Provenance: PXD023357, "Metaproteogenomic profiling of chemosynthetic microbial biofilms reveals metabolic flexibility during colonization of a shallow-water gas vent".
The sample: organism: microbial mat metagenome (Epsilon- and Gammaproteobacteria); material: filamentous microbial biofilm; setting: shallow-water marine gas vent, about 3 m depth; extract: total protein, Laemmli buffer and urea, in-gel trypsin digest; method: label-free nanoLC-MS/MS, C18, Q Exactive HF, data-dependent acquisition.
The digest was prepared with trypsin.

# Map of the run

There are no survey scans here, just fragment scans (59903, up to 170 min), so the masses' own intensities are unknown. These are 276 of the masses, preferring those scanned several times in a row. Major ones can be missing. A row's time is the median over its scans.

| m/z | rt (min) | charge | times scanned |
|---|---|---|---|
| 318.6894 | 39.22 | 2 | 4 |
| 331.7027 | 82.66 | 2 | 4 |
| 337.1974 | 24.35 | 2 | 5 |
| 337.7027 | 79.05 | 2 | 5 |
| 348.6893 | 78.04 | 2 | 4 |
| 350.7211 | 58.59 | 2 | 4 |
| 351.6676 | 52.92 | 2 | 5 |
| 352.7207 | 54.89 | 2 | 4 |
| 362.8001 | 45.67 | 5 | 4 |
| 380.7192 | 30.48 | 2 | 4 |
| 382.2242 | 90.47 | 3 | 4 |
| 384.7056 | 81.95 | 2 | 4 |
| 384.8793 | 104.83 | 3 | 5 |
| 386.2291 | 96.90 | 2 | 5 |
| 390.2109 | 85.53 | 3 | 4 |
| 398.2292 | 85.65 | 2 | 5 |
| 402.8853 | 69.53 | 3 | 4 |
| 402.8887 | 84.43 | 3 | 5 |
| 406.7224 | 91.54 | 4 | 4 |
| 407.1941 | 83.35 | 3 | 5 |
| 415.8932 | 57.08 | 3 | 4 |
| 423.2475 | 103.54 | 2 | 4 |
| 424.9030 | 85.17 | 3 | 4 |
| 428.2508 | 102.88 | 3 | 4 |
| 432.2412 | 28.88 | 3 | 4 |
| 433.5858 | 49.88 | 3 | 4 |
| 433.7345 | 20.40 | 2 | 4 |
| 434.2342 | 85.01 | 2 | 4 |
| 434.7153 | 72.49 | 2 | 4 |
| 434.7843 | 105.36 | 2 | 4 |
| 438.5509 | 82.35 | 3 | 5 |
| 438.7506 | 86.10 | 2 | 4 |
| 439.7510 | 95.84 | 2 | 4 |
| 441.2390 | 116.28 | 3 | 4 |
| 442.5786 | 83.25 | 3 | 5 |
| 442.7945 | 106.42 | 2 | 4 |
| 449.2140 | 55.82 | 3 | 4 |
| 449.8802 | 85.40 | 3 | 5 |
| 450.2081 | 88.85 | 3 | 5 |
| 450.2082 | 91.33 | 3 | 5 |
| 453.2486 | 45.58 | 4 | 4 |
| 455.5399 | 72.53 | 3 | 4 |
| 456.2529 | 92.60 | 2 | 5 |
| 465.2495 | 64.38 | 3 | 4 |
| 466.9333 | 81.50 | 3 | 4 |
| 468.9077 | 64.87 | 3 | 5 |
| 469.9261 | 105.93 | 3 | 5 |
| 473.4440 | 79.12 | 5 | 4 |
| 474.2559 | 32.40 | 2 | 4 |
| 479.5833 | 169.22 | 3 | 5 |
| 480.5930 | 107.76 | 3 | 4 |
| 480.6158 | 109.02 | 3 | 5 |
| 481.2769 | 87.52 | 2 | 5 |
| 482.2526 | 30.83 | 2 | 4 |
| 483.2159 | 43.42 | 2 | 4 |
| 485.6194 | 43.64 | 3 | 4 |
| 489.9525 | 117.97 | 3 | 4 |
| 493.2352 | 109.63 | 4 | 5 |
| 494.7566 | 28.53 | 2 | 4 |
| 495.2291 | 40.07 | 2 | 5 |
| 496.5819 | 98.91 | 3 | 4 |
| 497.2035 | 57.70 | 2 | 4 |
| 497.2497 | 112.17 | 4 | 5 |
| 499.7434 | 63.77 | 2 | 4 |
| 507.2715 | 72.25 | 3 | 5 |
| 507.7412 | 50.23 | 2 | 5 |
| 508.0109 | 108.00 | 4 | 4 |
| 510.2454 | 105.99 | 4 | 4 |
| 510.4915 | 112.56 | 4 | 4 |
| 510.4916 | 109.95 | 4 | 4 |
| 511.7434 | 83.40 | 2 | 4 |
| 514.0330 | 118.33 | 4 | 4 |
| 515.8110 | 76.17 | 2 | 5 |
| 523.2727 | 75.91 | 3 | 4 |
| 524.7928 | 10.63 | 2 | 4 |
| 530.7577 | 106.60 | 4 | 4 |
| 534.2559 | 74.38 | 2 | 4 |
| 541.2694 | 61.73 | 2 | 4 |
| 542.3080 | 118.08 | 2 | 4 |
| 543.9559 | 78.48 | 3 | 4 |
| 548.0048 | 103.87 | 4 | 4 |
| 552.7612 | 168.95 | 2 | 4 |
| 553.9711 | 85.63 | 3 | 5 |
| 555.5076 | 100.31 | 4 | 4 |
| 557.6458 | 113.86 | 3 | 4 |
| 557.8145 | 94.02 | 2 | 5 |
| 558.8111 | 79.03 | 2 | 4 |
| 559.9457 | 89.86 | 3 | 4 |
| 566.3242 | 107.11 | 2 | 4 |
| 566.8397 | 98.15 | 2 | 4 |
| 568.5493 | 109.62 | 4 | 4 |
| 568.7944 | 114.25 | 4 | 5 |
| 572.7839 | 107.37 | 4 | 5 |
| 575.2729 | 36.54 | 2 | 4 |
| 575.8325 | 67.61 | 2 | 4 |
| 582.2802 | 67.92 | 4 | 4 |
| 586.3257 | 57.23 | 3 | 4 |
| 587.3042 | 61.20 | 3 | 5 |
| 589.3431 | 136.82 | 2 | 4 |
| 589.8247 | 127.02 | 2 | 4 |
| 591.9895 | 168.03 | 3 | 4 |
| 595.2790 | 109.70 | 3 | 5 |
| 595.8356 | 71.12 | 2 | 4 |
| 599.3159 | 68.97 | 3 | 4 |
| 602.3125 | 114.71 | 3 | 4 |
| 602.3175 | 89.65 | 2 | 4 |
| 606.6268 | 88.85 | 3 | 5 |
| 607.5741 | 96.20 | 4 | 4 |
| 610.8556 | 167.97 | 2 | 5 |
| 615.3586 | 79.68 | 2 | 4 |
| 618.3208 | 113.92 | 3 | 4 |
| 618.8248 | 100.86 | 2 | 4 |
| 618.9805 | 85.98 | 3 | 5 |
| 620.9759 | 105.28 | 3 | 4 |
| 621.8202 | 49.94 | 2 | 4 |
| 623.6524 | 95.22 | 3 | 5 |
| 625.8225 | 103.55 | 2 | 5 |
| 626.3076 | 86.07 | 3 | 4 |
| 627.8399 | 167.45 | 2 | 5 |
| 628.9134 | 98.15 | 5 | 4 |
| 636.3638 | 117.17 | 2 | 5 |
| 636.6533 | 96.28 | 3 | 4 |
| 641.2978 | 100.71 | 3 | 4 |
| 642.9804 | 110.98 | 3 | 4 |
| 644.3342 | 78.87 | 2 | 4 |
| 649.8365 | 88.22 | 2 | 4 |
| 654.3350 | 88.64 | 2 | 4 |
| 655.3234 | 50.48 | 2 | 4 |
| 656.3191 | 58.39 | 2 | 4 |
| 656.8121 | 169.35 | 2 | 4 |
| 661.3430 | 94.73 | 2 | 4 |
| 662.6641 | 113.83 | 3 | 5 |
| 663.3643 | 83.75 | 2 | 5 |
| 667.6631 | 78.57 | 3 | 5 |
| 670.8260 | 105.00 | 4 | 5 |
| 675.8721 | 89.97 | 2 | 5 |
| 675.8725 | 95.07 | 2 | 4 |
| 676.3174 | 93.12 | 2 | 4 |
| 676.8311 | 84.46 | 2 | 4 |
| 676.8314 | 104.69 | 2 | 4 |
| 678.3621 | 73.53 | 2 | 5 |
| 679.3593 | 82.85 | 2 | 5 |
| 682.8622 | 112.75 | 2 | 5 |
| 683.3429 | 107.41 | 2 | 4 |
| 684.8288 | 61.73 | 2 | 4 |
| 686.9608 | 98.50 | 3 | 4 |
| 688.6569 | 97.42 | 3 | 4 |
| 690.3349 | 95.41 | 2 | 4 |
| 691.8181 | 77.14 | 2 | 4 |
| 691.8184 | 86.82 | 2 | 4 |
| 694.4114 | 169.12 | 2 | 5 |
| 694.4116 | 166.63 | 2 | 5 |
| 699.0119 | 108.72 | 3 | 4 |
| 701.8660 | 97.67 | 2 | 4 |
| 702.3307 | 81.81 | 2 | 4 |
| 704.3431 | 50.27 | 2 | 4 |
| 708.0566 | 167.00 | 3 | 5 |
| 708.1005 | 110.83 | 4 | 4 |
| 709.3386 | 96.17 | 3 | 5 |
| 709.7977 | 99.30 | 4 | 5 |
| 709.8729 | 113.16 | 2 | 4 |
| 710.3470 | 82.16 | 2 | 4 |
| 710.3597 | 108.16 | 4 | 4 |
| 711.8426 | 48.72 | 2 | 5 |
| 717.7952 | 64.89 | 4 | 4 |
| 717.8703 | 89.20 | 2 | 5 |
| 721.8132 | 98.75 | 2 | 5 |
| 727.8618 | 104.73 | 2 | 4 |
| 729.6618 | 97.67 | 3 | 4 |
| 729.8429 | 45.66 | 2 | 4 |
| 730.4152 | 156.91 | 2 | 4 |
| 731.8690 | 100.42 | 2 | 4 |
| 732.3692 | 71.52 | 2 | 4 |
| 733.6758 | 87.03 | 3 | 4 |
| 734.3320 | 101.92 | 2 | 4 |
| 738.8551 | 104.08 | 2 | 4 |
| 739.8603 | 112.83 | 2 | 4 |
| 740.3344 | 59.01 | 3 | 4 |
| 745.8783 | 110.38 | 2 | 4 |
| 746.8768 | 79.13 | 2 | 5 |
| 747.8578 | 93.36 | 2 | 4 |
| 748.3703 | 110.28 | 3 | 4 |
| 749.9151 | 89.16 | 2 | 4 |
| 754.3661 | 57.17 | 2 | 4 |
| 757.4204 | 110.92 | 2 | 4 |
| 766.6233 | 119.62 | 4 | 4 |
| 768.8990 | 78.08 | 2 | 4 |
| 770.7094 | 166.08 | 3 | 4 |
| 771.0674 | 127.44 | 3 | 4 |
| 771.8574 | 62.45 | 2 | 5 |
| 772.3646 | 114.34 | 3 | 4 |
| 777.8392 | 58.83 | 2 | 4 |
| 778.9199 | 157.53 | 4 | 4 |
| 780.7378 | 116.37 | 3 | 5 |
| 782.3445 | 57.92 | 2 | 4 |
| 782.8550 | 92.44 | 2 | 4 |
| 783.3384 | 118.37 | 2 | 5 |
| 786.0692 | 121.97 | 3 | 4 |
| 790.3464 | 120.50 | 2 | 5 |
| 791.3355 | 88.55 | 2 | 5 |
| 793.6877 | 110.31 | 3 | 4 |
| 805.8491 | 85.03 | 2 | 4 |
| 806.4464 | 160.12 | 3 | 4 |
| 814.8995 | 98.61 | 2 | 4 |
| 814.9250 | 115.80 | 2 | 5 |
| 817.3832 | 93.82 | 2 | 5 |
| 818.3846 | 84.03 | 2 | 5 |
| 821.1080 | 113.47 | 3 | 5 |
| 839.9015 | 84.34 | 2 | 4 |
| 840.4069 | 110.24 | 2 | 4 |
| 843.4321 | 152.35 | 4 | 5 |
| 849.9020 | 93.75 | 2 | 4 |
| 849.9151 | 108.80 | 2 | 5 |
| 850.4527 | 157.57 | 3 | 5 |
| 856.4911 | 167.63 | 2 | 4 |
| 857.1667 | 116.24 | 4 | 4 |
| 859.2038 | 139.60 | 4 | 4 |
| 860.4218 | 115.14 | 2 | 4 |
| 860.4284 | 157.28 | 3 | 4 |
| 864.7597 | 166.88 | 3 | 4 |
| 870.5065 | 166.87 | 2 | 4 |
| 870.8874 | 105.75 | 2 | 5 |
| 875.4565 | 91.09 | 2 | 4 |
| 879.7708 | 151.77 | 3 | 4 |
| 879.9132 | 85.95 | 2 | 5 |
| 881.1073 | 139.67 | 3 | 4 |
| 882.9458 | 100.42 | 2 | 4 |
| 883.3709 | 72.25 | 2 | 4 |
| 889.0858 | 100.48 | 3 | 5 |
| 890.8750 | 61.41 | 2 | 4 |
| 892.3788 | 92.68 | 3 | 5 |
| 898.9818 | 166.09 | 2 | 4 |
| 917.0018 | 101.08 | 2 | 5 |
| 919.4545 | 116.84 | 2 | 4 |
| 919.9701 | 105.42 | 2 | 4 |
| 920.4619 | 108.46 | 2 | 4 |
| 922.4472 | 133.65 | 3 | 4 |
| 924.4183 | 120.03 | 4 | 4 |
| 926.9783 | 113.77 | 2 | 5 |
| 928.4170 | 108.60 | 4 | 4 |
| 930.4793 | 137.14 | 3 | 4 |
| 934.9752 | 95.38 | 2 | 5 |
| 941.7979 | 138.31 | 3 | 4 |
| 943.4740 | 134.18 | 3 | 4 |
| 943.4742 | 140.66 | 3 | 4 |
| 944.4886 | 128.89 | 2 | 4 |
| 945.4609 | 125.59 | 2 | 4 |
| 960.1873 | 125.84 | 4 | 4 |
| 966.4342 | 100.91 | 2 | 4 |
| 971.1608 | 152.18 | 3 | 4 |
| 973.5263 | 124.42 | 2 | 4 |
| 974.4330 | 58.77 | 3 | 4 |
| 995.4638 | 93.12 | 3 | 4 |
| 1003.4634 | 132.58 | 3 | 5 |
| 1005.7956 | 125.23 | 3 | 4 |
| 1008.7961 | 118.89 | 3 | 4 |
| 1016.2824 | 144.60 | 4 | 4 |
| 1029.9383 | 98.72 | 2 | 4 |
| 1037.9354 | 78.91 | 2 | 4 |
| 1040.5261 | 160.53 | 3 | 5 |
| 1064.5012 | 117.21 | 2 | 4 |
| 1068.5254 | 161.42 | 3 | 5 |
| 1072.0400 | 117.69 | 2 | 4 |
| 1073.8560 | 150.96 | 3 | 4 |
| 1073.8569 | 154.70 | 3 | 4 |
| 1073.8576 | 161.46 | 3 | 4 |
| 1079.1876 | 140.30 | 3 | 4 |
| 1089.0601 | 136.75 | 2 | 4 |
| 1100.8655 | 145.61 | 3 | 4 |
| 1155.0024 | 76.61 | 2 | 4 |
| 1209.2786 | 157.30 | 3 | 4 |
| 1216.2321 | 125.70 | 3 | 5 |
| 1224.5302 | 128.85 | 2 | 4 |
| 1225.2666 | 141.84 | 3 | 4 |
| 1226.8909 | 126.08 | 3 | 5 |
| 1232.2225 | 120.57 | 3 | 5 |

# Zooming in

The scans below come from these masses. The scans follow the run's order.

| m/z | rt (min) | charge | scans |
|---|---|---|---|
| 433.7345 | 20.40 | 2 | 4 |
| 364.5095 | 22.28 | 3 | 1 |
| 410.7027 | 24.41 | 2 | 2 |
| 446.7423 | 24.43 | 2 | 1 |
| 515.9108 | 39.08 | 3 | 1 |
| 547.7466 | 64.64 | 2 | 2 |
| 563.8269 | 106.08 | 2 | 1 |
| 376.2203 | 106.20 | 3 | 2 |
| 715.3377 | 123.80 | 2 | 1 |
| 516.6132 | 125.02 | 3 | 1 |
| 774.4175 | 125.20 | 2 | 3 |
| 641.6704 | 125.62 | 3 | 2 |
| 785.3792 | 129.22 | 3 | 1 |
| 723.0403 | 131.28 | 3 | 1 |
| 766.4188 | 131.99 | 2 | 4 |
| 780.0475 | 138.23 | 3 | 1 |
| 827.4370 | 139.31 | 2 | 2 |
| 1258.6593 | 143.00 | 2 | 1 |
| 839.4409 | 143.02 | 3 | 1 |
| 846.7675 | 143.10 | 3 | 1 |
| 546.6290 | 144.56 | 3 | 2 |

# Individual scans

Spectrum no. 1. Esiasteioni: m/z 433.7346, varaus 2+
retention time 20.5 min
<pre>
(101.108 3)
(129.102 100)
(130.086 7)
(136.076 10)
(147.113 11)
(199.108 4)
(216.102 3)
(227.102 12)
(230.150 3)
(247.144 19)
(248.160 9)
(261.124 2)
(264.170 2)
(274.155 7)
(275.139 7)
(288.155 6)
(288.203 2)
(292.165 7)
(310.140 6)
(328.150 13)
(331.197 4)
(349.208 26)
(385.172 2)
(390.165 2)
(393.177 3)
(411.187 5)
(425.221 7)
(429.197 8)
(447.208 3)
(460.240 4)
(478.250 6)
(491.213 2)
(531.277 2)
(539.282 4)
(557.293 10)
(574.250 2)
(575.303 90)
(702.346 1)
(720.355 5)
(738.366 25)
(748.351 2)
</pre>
Sequences that fit: {"KYPETTK": "almost certain, 99%"}
Assignments: {"a1": 101.108, "y1-H2O": 129.102, "y1-NH3": 130.086, "imm. Y": 136.076, "y1": 147.113, "int(PE-CO)": 199.108, "int(PE)": 227.102, "y2-H2O": 230.150, "y2": 248.160, "int(YP)": 261.124, "a2": 264.170, "b2-H2O": 274.155, "b2-NH3": 275.139, "y5++": 288.155, "b2": 292.165, "int(PET-H2O)": 310.140, "int(PET)": 328.150, "y3-H2O": 331.197, "y3": 349.208, "int(YPE)": 390.165, "p-NH3++": 425.221, "int(PETT)": 429.197, "y4-H2O": 460.240, "y4": 478.250, "int(YPET)": 491.213, "y5-H2O": 557.293, "y5": 575.303, "b6-H2O": 702.346, "b6": 720.355, "y6": 738.366}

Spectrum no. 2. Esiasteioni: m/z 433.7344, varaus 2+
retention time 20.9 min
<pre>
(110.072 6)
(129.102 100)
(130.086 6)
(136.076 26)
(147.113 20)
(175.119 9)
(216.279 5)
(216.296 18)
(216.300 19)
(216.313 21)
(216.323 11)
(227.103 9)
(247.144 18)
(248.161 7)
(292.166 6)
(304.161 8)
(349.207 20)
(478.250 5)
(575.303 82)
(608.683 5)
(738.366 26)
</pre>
Same precursor as scan 1 and at about the same time. Recurring here: scan 1's b2, y1, y2, y3, y4, y5 and y6.
Sequences that fit: {"KYPETTK": "almost certain, 99%"}
Assignments: {"y1-H2O": 129.102, "y1-NH3": 130.086, "imm. Y": 136.076, "y1": 147.113, "int(PE)": 227.103, "y2": 248.161, "b2": 292.166, "y3": 349.207, "y4": 478.250, "y5": 575.303, "y6": 738.366}

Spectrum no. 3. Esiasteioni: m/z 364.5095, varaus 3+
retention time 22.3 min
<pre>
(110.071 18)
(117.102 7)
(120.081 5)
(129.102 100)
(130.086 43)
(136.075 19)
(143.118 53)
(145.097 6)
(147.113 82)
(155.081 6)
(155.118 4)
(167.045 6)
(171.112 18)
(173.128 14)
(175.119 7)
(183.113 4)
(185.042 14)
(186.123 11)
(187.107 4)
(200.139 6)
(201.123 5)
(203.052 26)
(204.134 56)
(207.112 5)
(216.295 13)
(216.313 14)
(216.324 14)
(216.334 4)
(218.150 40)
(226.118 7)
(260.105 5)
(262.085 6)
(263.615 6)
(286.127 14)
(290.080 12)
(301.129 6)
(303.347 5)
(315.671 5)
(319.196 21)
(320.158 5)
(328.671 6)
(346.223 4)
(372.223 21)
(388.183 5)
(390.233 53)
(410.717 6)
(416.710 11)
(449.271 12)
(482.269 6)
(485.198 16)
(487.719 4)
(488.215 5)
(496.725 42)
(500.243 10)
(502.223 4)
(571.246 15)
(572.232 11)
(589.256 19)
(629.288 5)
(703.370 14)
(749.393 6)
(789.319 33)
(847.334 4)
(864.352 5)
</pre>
Sequences that fit: {"VC[Carbamidomethyl]EVREDGK": "highly likely, 95%"}
Assignments: {"y1-H2O": 129.102, "y1-NH3": 130.086, "y1": 147.113, "y2-H2O": 186.123, "y2-NH3": 187.107, "y2": 204.134, "b2": 260.105, "y7++": 416.710, "y8-H2O++": 487.719, "b4": 488.215, "y8++": 496.725, "int(VRED)": 500.243, "y6": 703.370}

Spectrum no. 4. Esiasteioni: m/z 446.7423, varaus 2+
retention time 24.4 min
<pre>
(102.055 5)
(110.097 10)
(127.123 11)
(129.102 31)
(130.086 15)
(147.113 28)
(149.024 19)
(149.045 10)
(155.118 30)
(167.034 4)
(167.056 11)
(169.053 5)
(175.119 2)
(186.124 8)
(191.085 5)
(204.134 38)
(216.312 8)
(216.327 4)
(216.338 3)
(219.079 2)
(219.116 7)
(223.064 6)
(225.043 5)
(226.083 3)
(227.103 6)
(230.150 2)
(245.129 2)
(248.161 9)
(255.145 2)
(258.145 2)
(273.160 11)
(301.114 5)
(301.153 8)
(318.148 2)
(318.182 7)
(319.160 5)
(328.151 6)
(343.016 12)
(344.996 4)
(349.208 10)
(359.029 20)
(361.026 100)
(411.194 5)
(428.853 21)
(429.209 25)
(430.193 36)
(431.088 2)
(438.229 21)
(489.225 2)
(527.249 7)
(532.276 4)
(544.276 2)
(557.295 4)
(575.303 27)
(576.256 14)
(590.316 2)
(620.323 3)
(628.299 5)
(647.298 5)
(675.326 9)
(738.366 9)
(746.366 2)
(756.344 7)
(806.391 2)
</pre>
Compared with scan 1, this peptide measures about 26.02 Da heavier. Recurring here: scan 1's y1, y2, y3, y5 and y6. Moved by the same mass: that scan's b2 to 318.182, b6 to 746.366.
Sequences that fit: {"[Delta:H(2)C(2)]-KYPETTK": "highly likely, 90%"}
Assignments: {"imm. E": 102.055, "a1": 127.123, "y1-H2O": 129.102, "y1-NH3": 130.086, "y1": 147.113, "b1": 155.118, "y2-H2O": 230.150, "y2": 248.161, "b2-NH3": 301.153, "b2": 318.182, "int(PET)": 328.151, "y3": 349.208, "p-NH3++": 438.229, "b4-NH3": 527.249, "b4": 544.276, "y5-H2O": 557.295, "y5": 575.303, "b5-NH3": 628.299, "y6": 738.366, "b6": 746.366}

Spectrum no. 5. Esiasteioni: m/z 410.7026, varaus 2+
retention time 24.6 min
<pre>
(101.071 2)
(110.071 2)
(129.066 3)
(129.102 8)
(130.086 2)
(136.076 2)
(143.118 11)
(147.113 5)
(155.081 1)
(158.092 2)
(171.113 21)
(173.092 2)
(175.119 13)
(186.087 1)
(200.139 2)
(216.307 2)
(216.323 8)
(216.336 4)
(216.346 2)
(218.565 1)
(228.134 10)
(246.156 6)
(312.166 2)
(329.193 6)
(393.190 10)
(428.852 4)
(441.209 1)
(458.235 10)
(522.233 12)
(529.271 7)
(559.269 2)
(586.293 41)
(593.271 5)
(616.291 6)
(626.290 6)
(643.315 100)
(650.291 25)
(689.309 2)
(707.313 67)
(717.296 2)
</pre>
Sequences that fit: {"LGGAEM[Oxidation]AR": "almost certain, 99%"}
Assignments: {"int(GA-CO)": 101.071, "int(GA)": 129.066, "a2": 143.118, "y1-NH3": 158.092, "b2": 171.113, "y1": 175.119, "int(GGA)": 186.087, "a3": 200.139, "b3": 228.134, "y2": 246.156, "y3-CH4SO": 329.193, "y3": 393.190, "y4-CH4SO": 458.235, "y4": 522.233, "y5-CH4SO": 529.271, "y6-CH4SO": 586.293, "y5": 593.271, "y7-CH4SO": 643.315, "y6": 650.291, "y7-H2O": 689.309, "y7": 707.313}

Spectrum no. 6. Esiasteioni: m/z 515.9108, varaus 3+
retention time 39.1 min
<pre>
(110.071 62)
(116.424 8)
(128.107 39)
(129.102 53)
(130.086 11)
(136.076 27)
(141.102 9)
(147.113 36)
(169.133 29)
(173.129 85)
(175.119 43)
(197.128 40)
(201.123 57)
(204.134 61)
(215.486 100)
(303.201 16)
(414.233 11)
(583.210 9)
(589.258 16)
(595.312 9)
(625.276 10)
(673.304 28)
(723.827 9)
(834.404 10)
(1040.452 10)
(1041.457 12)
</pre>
Sequences that fit: {"VTPAHDTNDYEVGK": "almost certain, 99%"}
Assignments: {"imm. H": 110.071, "y1-H2O": 129.102, "y1-NH3": 130.086, "imm. Y": 136.076, "y1": 147.113, "a2": 173.129, "b2": 201.123, "y2": 204.134, "y3": 303.201, "y4-H2O": 414.233, "y10++": 589.258, "y5": 595.312, "y12++": 673.304, "y13++": 723.827, "y9": 1040.452, "y9 M+1": 1041.457}

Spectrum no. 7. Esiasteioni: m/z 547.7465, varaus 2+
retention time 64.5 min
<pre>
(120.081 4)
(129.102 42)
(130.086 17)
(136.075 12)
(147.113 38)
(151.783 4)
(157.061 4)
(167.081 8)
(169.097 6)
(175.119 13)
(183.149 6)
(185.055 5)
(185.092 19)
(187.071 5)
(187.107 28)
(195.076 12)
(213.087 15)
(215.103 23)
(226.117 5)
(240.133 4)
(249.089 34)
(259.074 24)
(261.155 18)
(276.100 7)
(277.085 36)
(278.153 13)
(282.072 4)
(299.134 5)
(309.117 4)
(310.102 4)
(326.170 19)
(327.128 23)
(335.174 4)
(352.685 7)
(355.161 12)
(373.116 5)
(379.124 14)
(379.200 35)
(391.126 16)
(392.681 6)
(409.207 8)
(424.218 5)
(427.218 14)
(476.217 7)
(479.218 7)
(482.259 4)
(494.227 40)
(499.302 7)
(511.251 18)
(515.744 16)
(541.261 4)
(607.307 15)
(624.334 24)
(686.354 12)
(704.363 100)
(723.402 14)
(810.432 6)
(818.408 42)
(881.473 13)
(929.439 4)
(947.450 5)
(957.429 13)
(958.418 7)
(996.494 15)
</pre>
Sequences that fit: no confident match

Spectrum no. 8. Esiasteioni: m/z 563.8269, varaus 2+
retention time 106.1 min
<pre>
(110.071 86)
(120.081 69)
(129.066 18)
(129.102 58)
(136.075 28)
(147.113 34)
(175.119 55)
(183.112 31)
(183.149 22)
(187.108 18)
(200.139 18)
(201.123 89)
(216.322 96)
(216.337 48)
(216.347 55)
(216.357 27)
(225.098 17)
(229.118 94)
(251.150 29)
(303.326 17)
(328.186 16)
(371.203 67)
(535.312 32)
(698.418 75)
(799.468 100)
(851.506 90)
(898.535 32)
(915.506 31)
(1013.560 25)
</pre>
Sequences that fit: {"LDVTTLLHSK": "almost certain, 99%"}
Assignments: {"imm. H": 110.071, "y1-H2O": 129.102, "y1": 147.113, "a2": 201.123, "int(HS)": 225.098, "b2": 229.118, "int(LH)": 251.150, "b3": 328.186, "y3": 371.203, "y6": 698.418, "y7": 799.468, "y8": 898.535, "y9": 1013.560}

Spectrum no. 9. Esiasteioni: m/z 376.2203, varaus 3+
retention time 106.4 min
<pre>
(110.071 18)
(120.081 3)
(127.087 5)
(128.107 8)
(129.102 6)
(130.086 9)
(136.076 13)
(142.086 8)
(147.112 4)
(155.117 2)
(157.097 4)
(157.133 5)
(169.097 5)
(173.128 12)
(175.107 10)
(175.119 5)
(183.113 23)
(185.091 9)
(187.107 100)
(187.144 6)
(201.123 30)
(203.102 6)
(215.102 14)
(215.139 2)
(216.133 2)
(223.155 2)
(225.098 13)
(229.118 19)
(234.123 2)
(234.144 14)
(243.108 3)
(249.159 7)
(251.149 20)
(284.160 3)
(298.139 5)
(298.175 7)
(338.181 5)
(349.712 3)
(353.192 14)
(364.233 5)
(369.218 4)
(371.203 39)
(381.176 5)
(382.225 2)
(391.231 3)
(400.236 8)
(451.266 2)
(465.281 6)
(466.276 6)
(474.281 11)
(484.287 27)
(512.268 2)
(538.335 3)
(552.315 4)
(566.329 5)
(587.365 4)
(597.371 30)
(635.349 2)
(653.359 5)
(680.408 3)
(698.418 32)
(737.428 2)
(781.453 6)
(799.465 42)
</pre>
Same neutral mass as scan 8, in a different charge state and at about the same time. The peaks in common include that scan's b2, y1, y3, y6 and y7.
Sequences that fit: {"LDVTTLLHSK": "almost certain, 99%"}
Assignments: {"imm. H": 110.071, "y1-H2O": 129.102, "y1-NH3": 130.086, "y1": 147.112, "int(TT-CO)": 175.107, "int(TT-H2O)": 185.091, "int(DV-CO)": 187.107, "int(TL-CO)": 187.144, "a2": 201.123, "int(TT)": 203.102, "int(DV)": 215.102, "int(TL)": 215.139, "y2-H2O": 216.133, "int(LH-CO)": 223.155, "int(HS)": 225.098, "b2": 229.118, "y2": 234.144, "int(LH)": 251.149, "int(LHS)": 338.181, "y6++": 349.712, "y3-H2O": 353.192, "int(LLH)": 364.233, "y3": 371.203, "y7-H2O++": 391.231, "y7++": 400.236, "int(LLHS)": 451.266, "int(TLLH)": 465.281, "y4-H2O": 466.276, "y4": 484.287, "b5-H2O": 512.268, "y5": 597.371, "y6-H2O": 680.408, "y6": 698.418, "y7-H2O": 781.453, "y7": 799.465}

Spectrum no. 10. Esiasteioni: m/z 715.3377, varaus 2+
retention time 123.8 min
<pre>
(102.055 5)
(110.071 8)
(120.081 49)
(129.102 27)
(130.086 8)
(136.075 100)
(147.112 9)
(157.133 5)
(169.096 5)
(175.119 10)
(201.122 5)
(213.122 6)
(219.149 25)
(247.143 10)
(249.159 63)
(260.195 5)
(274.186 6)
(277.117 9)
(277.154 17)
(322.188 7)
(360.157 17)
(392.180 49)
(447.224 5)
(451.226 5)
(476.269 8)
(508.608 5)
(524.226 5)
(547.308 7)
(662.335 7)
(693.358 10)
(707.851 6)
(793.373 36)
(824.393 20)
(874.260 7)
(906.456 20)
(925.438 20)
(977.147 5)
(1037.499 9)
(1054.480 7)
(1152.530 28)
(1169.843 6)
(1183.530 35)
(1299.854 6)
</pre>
Sequences that fit: {"YLDMIMDAEVTK as its M+1 isotope": "highly likely, 90%"}
Assignments: {"imm. E": 102.055, "y1-H2O": 129.102, "y1-NH3": 130.086, "imm. Y": 136.075, "y1": 147.112, "int(VT)": 201.122, "a2": 249.159, "b2": 277.154, "int(LDM)": 360.157, "b3": 392.180, "y4": 476.269, "y5": 547.308, "y6": 662.335, "y7": 793.373, "y8": 906.456, "y9": 1037.499, "y10": 1152.530}

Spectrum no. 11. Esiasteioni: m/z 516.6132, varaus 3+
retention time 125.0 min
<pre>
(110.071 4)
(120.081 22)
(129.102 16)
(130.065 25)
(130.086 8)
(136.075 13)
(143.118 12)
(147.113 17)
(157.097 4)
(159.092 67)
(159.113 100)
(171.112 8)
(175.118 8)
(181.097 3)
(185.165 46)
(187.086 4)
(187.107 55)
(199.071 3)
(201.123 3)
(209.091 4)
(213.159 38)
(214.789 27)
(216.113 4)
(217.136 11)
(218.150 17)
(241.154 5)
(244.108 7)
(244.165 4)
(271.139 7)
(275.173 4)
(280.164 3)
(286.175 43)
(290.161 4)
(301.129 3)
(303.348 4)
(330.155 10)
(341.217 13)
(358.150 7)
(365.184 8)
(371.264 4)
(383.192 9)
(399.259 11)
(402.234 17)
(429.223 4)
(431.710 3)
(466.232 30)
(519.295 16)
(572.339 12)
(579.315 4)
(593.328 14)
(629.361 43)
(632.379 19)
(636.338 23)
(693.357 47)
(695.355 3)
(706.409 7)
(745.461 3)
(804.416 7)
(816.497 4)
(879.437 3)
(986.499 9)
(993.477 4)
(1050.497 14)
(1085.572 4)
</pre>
Sequences that fit: {"SVVIVGGGWGGLTM[Oxidation]AK": "almost certain, 99%"}
Assignments: {"y1-H2O": 129.102, "y1-NH3": 130.086, "int(GL-CO)": 143.118, "y1": 147.113, "int(VG)": 157.097, "imm. W": 159.092, "a2": 159.113, "int(GL)": 171.112, "int(VI-CO)": 185.165, "b2": 187.107, "y2-NH3": 201.123, "int(VI)": 213.159, "int(GW-CO)": 216.113, "y2": 218.150, "int(GW)": 244.108, "int(VGGG)": 271.139, "b3": 286.175, "y5++": 290.161, "int(GGW)": 301.129, "int(GGGW)": 358.150, "y3": 365.184, "a4": 371.264, "b4": 399.259, "y4-CH4SO": 402.234, "y8-NH3++": 431.710, "y4": 466.232, "y6-CH4SO": 572.339, "y5": 579.315, "y7-CH4SO": 629.361, "y6": 636.338, "y7": 693.357, "y8": 879.437, "y11-CH4SO": 986.499, "y10": 993.477, "y11": 1050.497, "y12-CH4SO": 1085.572}

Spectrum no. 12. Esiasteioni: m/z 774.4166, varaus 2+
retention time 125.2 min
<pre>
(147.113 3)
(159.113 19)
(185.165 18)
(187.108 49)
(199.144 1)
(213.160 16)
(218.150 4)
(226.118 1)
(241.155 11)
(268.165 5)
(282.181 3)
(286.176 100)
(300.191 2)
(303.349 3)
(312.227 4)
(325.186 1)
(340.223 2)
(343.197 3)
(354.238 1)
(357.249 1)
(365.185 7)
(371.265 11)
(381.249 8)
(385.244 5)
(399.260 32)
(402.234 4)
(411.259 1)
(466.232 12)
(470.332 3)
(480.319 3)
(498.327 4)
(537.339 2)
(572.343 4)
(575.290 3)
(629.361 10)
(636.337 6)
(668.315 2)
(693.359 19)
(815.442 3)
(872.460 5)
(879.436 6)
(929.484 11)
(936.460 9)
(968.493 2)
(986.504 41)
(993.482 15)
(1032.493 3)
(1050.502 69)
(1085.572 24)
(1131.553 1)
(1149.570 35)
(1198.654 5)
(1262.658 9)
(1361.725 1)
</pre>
The same neutral mass as scan 11, at another charge and at about the same time. Recurring here: that scan's y2, y3, y4, y6, y7, y8, y10 and y11.
Sequences that fit: {"SVVIVGGGWGGLTM[Oxidation]AK": "almost certain, 99%"}
Assignments: {"y1": 147.113, "a2": 159.113, "int(VI-CO)": 185.165, "b2": 187.108, "int(VV)": 199.144, "int(VI)": 213.160, "y2": 218.150, "b3-H2O": 268.165, "b3": 286.176, "int(VVI)": 312.227, "y3": 365.185, "a4": 371.265, "b4-H2O": 381.249, "b4": 399.260, "y4-CH4SO": 402.234, "y4": 466.232, "a5": 470.332, "b5-H2O": 480.319, "b5": 498.327, "b6-H2O": 537.339, "y6-CH4SO": 572.343, "y12++": 575.290, "y7-CH4SO": 629.361, "y6": 636.337, "y7": 693.359, "y8-CH4SO": 815.442, "y9-CH4SO": 872.460, "y8": 879.436, "y10-CH4SO": 929.484, "y9": 936.460, "y11-CH4SO": 986.504, "y10": 993.482, "y11-H2O": 1032.493, "y11": 1050.502, "y12-CH4SO": 1085.572, "y12-H2O": 1131.553, "y12": 1149.570, "y13-CH4SO": 1198.654, "y13": 1262.658, "y14": 1361.725}

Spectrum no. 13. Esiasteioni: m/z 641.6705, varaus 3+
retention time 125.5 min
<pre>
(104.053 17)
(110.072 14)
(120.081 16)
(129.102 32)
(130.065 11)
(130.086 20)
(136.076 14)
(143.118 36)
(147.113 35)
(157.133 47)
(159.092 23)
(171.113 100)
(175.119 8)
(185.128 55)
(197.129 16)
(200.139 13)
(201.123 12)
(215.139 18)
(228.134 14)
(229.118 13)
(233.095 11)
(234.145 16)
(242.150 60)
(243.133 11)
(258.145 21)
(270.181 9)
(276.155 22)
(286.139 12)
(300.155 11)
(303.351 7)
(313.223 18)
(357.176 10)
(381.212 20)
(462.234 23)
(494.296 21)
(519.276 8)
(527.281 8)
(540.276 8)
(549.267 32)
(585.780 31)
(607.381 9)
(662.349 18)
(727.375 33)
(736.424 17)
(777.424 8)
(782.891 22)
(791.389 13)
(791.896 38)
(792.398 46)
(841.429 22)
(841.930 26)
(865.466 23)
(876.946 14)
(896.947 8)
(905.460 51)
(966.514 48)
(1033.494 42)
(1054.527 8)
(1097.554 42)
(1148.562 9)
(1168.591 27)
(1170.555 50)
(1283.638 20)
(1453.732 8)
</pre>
Sequences that fit: {"IGAVEGLLHNQELSWEK": "almost certain, 99%"}
Assignments: {"imm. H": 110.072, "y1-H2O": 129.102, "y1-NH3": 130.086, "a2": 143.118, "y1": 147.113, "imm. W": 159.092, "b2": 171.113, "int(LS)": 201.123, "int(EL-CO)": 215.139, "int(GAV)": 228.134, "int(VE)": 229.118, "b3": 242.150, "int(EL)": 243.133, "y2-H2O": 258.145, "y2": 276.155, "int(VEG)": 286.139, "int(AVE)": 300.155, "int(GAVE)": 357.176, "y3": 462.234, "b6": 527.281, "y4": 549.267, "y9++": 585.780, "y5": 662.349, "y12++": 727.375, "y13-H2O++": 782.891, "y6": 791.389, "y13++": 791.896, "y13++ M+1": 792.398, "y14++": 841.429, "y14++ M+1": 841.930, "y15++": 876.946, "y16-NH3++": 896.947, "y16++": 905.460, "y8": 1033.494, "y9": 1170.555, "y10": 1283.638, "y12": 1453.732}

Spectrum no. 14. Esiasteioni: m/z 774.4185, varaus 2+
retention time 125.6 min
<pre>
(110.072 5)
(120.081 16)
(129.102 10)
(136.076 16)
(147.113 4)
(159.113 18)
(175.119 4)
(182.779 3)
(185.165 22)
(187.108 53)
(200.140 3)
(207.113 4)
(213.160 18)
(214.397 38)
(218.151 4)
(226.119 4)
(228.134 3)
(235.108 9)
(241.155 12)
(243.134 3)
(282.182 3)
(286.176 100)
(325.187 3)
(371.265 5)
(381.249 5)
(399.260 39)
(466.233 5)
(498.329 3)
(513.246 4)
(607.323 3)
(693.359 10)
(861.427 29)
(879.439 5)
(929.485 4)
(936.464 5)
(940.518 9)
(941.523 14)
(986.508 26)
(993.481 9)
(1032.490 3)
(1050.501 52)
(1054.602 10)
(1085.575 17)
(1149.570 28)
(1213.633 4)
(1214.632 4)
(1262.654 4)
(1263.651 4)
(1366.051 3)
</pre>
The same precursor as scan 12 and at about the same time. Shared peaks include scan 12's y4, y7, y8, y9, y10, y11, y12 and y13.
Sequences that fit: {"SVVIVGGGWGGLTM[Oxidation]AK": "almost certain, 99%"}
Assignments: {"y1-H2O": 129.102, "y1": 147.113, "a2": 159.113, "int(VI-CO)": 185.165, "b2": 187.108, "y2-H2O": 200.140, "int(VI)": 213.160, "y2": 218.151, "int(GGL)": 228.134, "b3": 286.176, "a4": 371.265, "b4-H2O": 381.249, "b4": 399.260, "y4": 466.233, "b5": 498.329, "y7": 693.359, "y8-H2O": 861.427, "y8": 879.439, "y10-CH4SO": 929.485, "y9": 936.464, "y11-CH4SO": 986.508, "y10": 993.481, "y11-H2O": 1032.490, "y11": 1050.501, "y12-CH4SO": 1085.575, "y12": 1149.570, "y13": 1262.654, "y13 M+1": 1263.651}

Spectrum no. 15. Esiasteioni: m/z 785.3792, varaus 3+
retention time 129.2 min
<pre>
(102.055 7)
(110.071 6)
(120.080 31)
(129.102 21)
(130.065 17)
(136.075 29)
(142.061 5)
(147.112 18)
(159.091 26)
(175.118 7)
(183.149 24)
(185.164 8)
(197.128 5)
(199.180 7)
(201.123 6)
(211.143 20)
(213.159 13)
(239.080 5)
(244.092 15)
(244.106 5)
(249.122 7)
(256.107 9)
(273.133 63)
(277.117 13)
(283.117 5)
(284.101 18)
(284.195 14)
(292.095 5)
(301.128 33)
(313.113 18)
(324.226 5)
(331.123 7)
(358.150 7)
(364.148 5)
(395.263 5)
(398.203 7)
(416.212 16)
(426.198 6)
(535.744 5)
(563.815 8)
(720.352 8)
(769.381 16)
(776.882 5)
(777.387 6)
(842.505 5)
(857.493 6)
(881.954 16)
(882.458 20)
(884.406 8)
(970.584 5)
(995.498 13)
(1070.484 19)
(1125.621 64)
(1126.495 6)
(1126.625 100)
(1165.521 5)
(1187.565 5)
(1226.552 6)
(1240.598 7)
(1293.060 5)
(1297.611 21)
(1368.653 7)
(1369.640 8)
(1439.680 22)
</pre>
Sequences that fit: unknown

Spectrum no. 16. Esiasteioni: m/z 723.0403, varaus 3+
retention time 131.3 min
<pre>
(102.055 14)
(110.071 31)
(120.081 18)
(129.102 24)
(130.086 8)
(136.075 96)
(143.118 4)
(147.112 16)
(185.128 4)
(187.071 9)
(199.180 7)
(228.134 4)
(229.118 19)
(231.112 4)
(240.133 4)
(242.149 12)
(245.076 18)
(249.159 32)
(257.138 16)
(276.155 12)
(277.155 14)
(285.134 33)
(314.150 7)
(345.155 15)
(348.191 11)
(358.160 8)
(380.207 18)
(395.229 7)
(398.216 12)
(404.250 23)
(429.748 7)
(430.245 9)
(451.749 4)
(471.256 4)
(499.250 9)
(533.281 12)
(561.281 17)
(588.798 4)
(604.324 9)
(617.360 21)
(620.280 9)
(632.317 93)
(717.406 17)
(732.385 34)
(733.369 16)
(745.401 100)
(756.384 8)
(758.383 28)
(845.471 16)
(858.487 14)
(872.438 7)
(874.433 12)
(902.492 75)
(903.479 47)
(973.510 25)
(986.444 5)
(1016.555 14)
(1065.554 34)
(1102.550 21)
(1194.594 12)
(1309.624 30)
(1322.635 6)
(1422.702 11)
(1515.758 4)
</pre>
Sequences that fit: {"HFLYAIIDEYGLDNVKEK": "almost certain, 99%"}
Assignments: {"imm. E": 102.055, "imm. H": 110.071, "imm. F": 120.081, "y1-H2O": 129.102, "y1-NH3": 130.086, "imm. Y": 136.075, "y1": 147.112, "int(AI)": 185.128, "int(ID)": 229.118, "int(DE)": 245.076, "int(LY-CO)": 249.159, "a2": 257.138, "y2": 276.155, "int(LY)": 277.155, "b2": 285.134, "int(LYA)": 348.191, "int(IDE)": 358.160, "b3-H2O": 380.207, "b3": 398.216, "y3": 404.250, "b7++": 429.748, "y8++": 451.749, "int(NVKE)": 471.256, "y9++": 533.281, "b4": 561.281, "y10-H2O++": 588.798, "a5": 604.324, "y5": 617.360, "b5": 632.317, "a6": 717.406, "y6": 732.385, "b6": 745.401, "y7": 845.471, "b7": 858.487, "y8": 902.492, "b8": 973.510, "y9": 1065.554, "b9": 1102.550, "y10": 1194.594, "y11": 1309.624, "b11": 1322.635, "y12": 1422.702}

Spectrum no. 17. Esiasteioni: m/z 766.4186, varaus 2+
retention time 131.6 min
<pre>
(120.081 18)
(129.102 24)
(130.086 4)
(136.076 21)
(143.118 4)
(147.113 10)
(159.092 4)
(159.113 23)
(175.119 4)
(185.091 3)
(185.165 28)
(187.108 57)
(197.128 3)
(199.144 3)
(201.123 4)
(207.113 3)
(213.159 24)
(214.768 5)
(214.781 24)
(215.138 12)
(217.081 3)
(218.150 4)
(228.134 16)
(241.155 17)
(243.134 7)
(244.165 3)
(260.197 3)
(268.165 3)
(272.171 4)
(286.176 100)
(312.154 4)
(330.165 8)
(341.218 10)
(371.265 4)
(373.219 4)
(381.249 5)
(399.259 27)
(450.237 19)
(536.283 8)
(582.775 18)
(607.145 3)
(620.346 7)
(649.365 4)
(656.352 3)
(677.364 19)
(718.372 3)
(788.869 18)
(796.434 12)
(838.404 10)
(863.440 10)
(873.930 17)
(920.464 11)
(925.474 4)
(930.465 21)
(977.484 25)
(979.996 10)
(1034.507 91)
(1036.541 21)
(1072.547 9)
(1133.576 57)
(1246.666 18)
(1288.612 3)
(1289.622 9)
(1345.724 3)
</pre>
Relative to scan 11, the neutral mass is about 16.00 Da lighter. The peaks in common include that scan's b2, b3, b4, y1 and y2. Moved by the same mass: scan 11's y4 to 450.237, y6 to 620.346, y7 to 677.364, y8 to 863.440, y10 to 977.484.
Sequences that fit: {"SVVIVGGGWGGLTMAK": "almost certain, 99%"}
Assignments: {"y1-H2O": 129.102, "y1-NH3": 130.086, "y1": 147.113, "imm. W": 159.092, "a2": 159.113, "int(VI-CO)": 185.165, "b2": 187.108, "int(LT-H2O)": 197.128, "int(VV)": 199.144, "y2-NH3": 201.123, "int(VI)": 213.159, "int(LT)": 215.138, "y2": 218.150, "int(GGL)": 228.134, "b3-H2O": 268.165, "b3": 286.176, "a4": 371.265, "b4-H2O": 381.249, "b4": 399.259, "y4": 450.237, "y6": 620.346, "y7": 677.364, "y8": 863.440, "y9": 920.464, "y10": 977.484, "y11": 1034.507, "y12": 1133.576, "y13": 1246.666, "y14": 1345.724}
Probably mixed in: LESEFEFIYTPR [z=2] - y1 175.119, b2 243.134, y2 272.171, b3 330.165, y3 373.219, y4 536.283, y5 649.365, y6 796.434, y7 925.474, y8 1072.547, y10 1288.612

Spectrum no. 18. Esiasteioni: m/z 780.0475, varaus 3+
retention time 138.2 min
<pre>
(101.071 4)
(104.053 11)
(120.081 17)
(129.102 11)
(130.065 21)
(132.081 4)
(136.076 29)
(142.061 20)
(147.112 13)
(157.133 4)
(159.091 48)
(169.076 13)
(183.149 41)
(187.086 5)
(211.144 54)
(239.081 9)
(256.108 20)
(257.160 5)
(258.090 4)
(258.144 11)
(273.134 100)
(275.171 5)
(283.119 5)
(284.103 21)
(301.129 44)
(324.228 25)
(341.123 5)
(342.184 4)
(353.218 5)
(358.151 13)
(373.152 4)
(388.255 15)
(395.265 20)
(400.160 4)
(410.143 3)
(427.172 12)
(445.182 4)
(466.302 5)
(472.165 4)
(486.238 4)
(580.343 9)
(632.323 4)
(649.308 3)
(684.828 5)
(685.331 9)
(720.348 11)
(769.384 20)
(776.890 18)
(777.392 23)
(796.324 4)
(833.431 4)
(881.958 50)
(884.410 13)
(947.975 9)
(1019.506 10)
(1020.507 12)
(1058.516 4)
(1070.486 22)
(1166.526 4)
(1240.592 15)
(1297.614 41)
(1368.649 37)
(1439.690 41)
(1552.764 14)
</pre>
Sequences that fit: unknown

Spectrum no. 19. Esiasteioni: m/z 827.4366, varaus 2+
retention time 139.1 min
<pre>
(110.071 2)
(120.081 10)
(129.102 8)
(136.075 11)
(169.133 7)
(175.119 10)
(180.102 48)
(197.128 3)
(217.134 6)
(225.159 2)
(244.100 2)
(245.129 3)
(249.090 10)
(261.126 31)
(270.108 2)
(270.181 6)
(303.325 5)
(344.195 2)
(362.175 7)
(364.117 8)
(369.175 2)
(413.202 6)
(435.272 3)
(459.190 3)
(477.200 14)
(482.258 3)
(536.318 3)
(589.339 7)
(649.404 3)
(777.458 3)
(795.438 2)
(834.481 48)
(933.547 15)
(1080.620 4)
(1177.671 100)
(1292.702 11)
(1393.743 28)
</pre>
Sequences that fit: {"IM[Oxidation]TDPFVGQLTFIR": "almost certain, 99%"}
Assignments: {"imm. F": 120.081, "y1": 175.119, "b2-CH4SO": 197.128, "int(PF-CO)": 217.134, "int(PF)": 245.129, "int(M[Oxidation]T)": 249.090, "b2": 261.126, "int(PFV)": 344.195, "b3": 362.175, "int(M[Oxidation]TD)": 364.117, "b4-CH4SO": 413.202, "y3": 435.272, "b4-H2O": 459.190, "b4": 477.200, "y4": 536.318, "y10++": 589.339, "y5": 649.404, "y6": 777.458, "p-CH4SO++": 795.438, "y7": 834.481, "y8": 933.547, "y9": 1080.620, "y10": 1177.671, "y11": 1292.702, "y12": 1393.743}

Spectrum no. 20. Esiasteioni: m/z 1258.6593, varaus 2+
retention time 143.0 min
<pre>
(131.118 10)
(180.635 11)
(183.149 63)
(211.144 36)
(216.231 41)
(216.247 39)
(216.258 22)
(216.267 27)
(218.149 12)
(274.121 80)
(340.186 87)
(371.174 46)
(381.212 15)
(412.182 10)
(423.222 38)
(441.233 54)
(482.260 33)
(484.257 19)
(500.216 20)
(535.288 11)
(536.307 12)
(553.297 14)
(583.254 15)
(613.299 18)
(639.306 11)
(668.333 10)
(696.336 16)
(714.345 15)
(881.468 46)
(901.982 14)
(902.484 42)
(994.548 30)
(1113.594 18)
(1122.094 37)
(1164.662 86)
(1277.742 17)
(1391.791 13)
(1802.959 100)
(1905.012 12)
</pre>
Sequences that fit: {"IC[Carbamidomethyl]PIETPEGQNIGLINTLATYAK": "almost certain, 99%"}
Assignments: {"int(PI-CO)": 183.149, "int(PI)": 211.144, "y2": 218.149, "b2": 274.121, "int(PIE)": 340.186, "b3": 371.174, "y3": 381.212, "int(PEGQ)": 412.182, "int(PIET)": 441.233, "y4": 482.260, "b4": 484.257, "int(C[Carbamidomethyl]PIE)": 500.216, "y5-H2O": 535.288, "y5": 553.297, "b5": 613.299, "int(PEGQNI)": 639.306, "b6-H2O": 696.336, "b6": 714.345, "y8": 881.468, "y17++": 901.982, "y9": 994.548, "y21++": 1122.094, "y11": 1164.662, "y12": 1277.742, "y13": 1391.791, "y17": 1802.959}

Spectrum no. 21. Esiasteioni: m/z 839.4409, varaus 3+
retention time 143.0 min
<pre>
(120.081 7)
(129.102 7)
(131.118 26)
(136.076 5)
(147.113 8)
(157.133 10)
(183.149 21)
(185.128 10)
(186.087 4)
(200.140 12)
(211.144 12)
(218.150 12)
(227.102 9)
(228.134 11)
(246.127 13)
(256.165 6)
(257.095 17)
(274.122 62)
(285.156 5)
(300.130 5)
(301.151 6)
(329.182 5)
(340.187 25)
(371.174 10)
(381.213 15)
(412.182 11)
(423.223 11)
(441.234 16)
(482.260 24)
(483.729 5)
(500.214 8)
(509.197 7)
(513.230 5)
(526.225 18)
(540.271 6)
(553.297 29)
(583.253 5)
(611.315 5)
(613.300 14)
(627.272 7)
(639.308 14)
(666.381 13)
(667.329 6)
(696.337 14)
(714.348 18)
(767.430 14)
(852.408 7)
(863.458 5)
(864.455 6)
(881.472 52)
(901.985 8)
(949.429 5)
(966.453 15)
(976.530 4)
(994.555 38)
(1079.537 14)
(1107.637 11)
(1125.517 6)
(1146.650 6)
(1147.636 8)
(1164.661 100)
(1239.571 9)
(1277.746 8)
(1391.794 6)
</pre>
The same neutral mass as scan 20, at another charge and at about the same time. Recurring here: that scan's y4, y5, y8, y9, y11, y12, y13 and y17++.
Sequences that fit: {"IC[Carbamidomethyl]PIETPEGQNIGLINTLATYAK": "almost certain, 99%"}
Assignments: {"y1-H2O": 129.102, "imm. Y": 136.076, "y1": 147.113, "int(LA-CO)": 157.133, "int(PI-CO)": 183.149, "int(LA)": 185.128, "int(GQ)": 186.087, "y2-H2O": 200.140, "int(PI)": 211.144, "y2": 218.150, "int(PE)": 227.102, "int(NI)": 228.134, "a2": 246.127, "b2": 274.122, "int(NIG)": 285.156, "int(GQN)": 300.130, "int(INT)": 329.182, "int(PIE)": 340.187, "b3": 371.174, "y3": 381.213, "int(PEGQ)": 412.182, "int(PIET)": 441.234, "y4": 482.260, "int(C[Carbamidomethyl]PIE)": 500.214, "int(PEGQN)": 526.225, "y5": 553.297, "b5": 613.300, "int(PEGQNI)": 639.308, "y6": 666.381, "int(PIETPE)": 667.329, "b6-H2O": 696.337, "b6": 714.348, "y7": 767.430, "y8-H2O": 863.458, "y8": 881.472, "y17++": 901.985, "y9": 994.555, "y10": 1107.637, "b10": 1125.517, "y11-H2O": 1146.650, "y11-NH3": 1147.636, "y11": 1164.661, "b11": 1239.571, "y12": 1277.746, "y13": 1391.794}

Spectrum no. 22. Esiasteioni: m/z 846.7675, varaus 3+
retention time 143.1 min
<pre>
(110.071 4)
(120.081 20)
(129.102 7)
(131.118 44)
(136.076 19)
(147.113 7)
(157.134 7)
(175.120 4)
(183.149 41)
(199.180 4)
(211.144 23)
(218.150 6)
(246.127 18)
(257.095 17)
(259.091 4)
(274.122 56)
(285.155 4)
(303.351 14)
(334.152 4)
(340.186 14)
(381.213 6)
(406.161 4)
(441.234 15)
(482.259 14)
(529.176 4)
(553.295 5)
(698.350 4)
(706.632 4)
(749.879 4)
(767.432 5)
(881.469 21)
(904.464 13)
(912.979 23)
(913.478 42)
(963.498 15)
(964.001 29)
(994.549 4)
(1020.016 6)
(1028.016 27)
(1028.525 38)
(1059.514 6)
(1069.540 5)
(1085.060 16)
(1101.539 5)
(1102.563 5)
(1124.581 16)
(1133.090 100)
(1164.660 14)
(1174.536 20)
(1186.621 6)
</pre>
Against scan 20, this peptide measures about 21.98 Da heavier. Shared peaks include scan 20's b2, y2, y3, y4, y5, y8, y9 and y11. Shifted by that mass, divided by the ion's charge: scan 20's y17++ to 912.979, y21++ to 1133.090.
Sequences that fit: {"IC[Carbamidomethyl]PIETPEGQNIGLINTLATYAK with a sodium ion in place of a proton (+21.982 Da); the site is not settled": "highly likely, 90%"}
Assignments: {"y1-H2O": 129.102, "imm. Y": 136.076, "y1": 147.113, "int(PI-CO)": 183.149, "int(PI)": 211.144, "y2": 218.150, "a2": 246.127, "b2": 274.122, "int(NIG)": 285.155, "int(PIE)": 340.186, "y3": 381.213, "y8++": 441.234, "y4": 482.259, "y5": 553.295, "y7": 767.432, "y8": 881.469, "y17-NH3++": 904.464, "y17++": 912.979, "y17++ M+1": 913.478, "y18++": 963.498, "y18++ M+1": 964.001, "y9": 994.549, "y19++": 1028.016, "y19++ M+1": 1028.525, "y21-NH3++": 1124.581, "y21++": 1133.090, "y11": 1164.660}

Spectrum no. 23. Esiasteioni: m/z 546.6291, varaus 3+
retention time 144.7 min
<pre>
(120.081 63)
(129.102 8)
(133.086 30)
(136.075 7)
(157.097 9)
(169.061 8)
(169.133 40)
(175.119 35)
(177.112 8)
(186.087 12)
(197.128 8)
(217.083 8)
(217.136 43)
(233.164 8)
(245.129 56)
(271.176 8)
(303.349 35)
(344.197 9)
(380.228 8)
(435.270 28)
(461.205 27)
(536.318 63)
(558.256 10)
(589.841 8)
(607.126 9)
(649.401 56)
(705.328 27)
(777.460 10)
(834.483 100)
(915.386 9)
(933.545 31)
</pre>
Relative to scan 19, this peptide measures about 15.99 Da lighter. Shared peaks include that scan's y1, y3, y4, y5, y6, y7 and y8. Moved by the same mass: that scan's b2 to 245.129, b4 to 461.205.
Sequences that fit: {"IMTDPFVGQLTFIR": "almost certain, 99%"}
Assignments: {"imm. F": 120.081, "int(VG-CO)": 129.102, "int(VG)": 157.097, "y1": 175.119, "int(GQ)": 186.087, "int(TD)": 217.083, "a2": 217.136, "b2": 245.129, "y2-NH3": 271.176, "int(PFV)": 344.197, "y6-H2O++": 380.228, "y3": 435.270, "b4": 461.205, "y4": 536.318, "b5": 558.256, "y5": 649.401, "b6": 705.328, "y6": 777.460, "y7": 834.483, "y8": 933.545}

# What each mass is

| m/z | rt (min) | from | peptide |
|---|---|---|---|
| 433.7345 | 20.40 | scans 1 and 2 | KYPETTK |
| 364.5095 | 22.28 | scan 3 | VC[Carbamidomethyl]EVREDGK |
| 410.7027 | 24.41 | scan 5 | LGGAEM[Oxidation]AR |
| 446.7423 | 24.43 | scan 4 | [Delta:H(2)C(2)]-KYPETTK |
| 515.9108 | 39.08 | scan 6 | VTPAHDTNDYEVGK |
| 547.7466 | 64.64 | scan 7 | no label |
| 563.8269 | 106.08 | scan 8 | LDVTTLLHSK |
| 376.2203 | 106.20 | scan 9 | LDVTTLLHSK |
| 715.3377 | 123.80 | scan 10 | YLDMIMDAEVTK as its M+1 isotope |
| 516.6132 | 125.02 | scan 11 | SVVIVGGGWGGLTM[Oxidation]AK |
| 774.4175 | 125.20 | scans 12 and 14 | SVVIVGGGWGGLTM[Oxidation]AK |
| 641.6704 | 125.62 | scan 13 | IGAVEGLLHNQELSWEK |
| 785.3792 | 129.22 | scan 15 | no label |
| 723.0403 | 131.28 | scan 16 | HFLYAIIDEYGLDNVKEK |
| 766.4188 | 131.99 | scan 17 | SVVIVGGGWGGLTMAK |
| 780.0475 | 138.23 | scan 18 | no label |
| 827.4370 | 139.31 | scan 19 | IM[Oxidation]TDPFVGQLTFIR |
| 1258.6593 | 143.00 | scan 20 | IC[Carbamidomethyl]PIETPEGQNIGLINTLATYAK |
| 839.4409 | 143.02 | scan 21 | IC[Carbamidomethyl]PIETPEGQNIGLINTLATYAK |
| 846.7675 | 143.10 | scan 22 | IC[Carbamidomethyl]PIETPEGQNIGLINTLATYAK, carrying a sodium ion in place of a proton (+21.982 Da) at an undetermined site |
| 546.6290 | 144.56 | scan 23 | IMTDPFVGQLTFIR |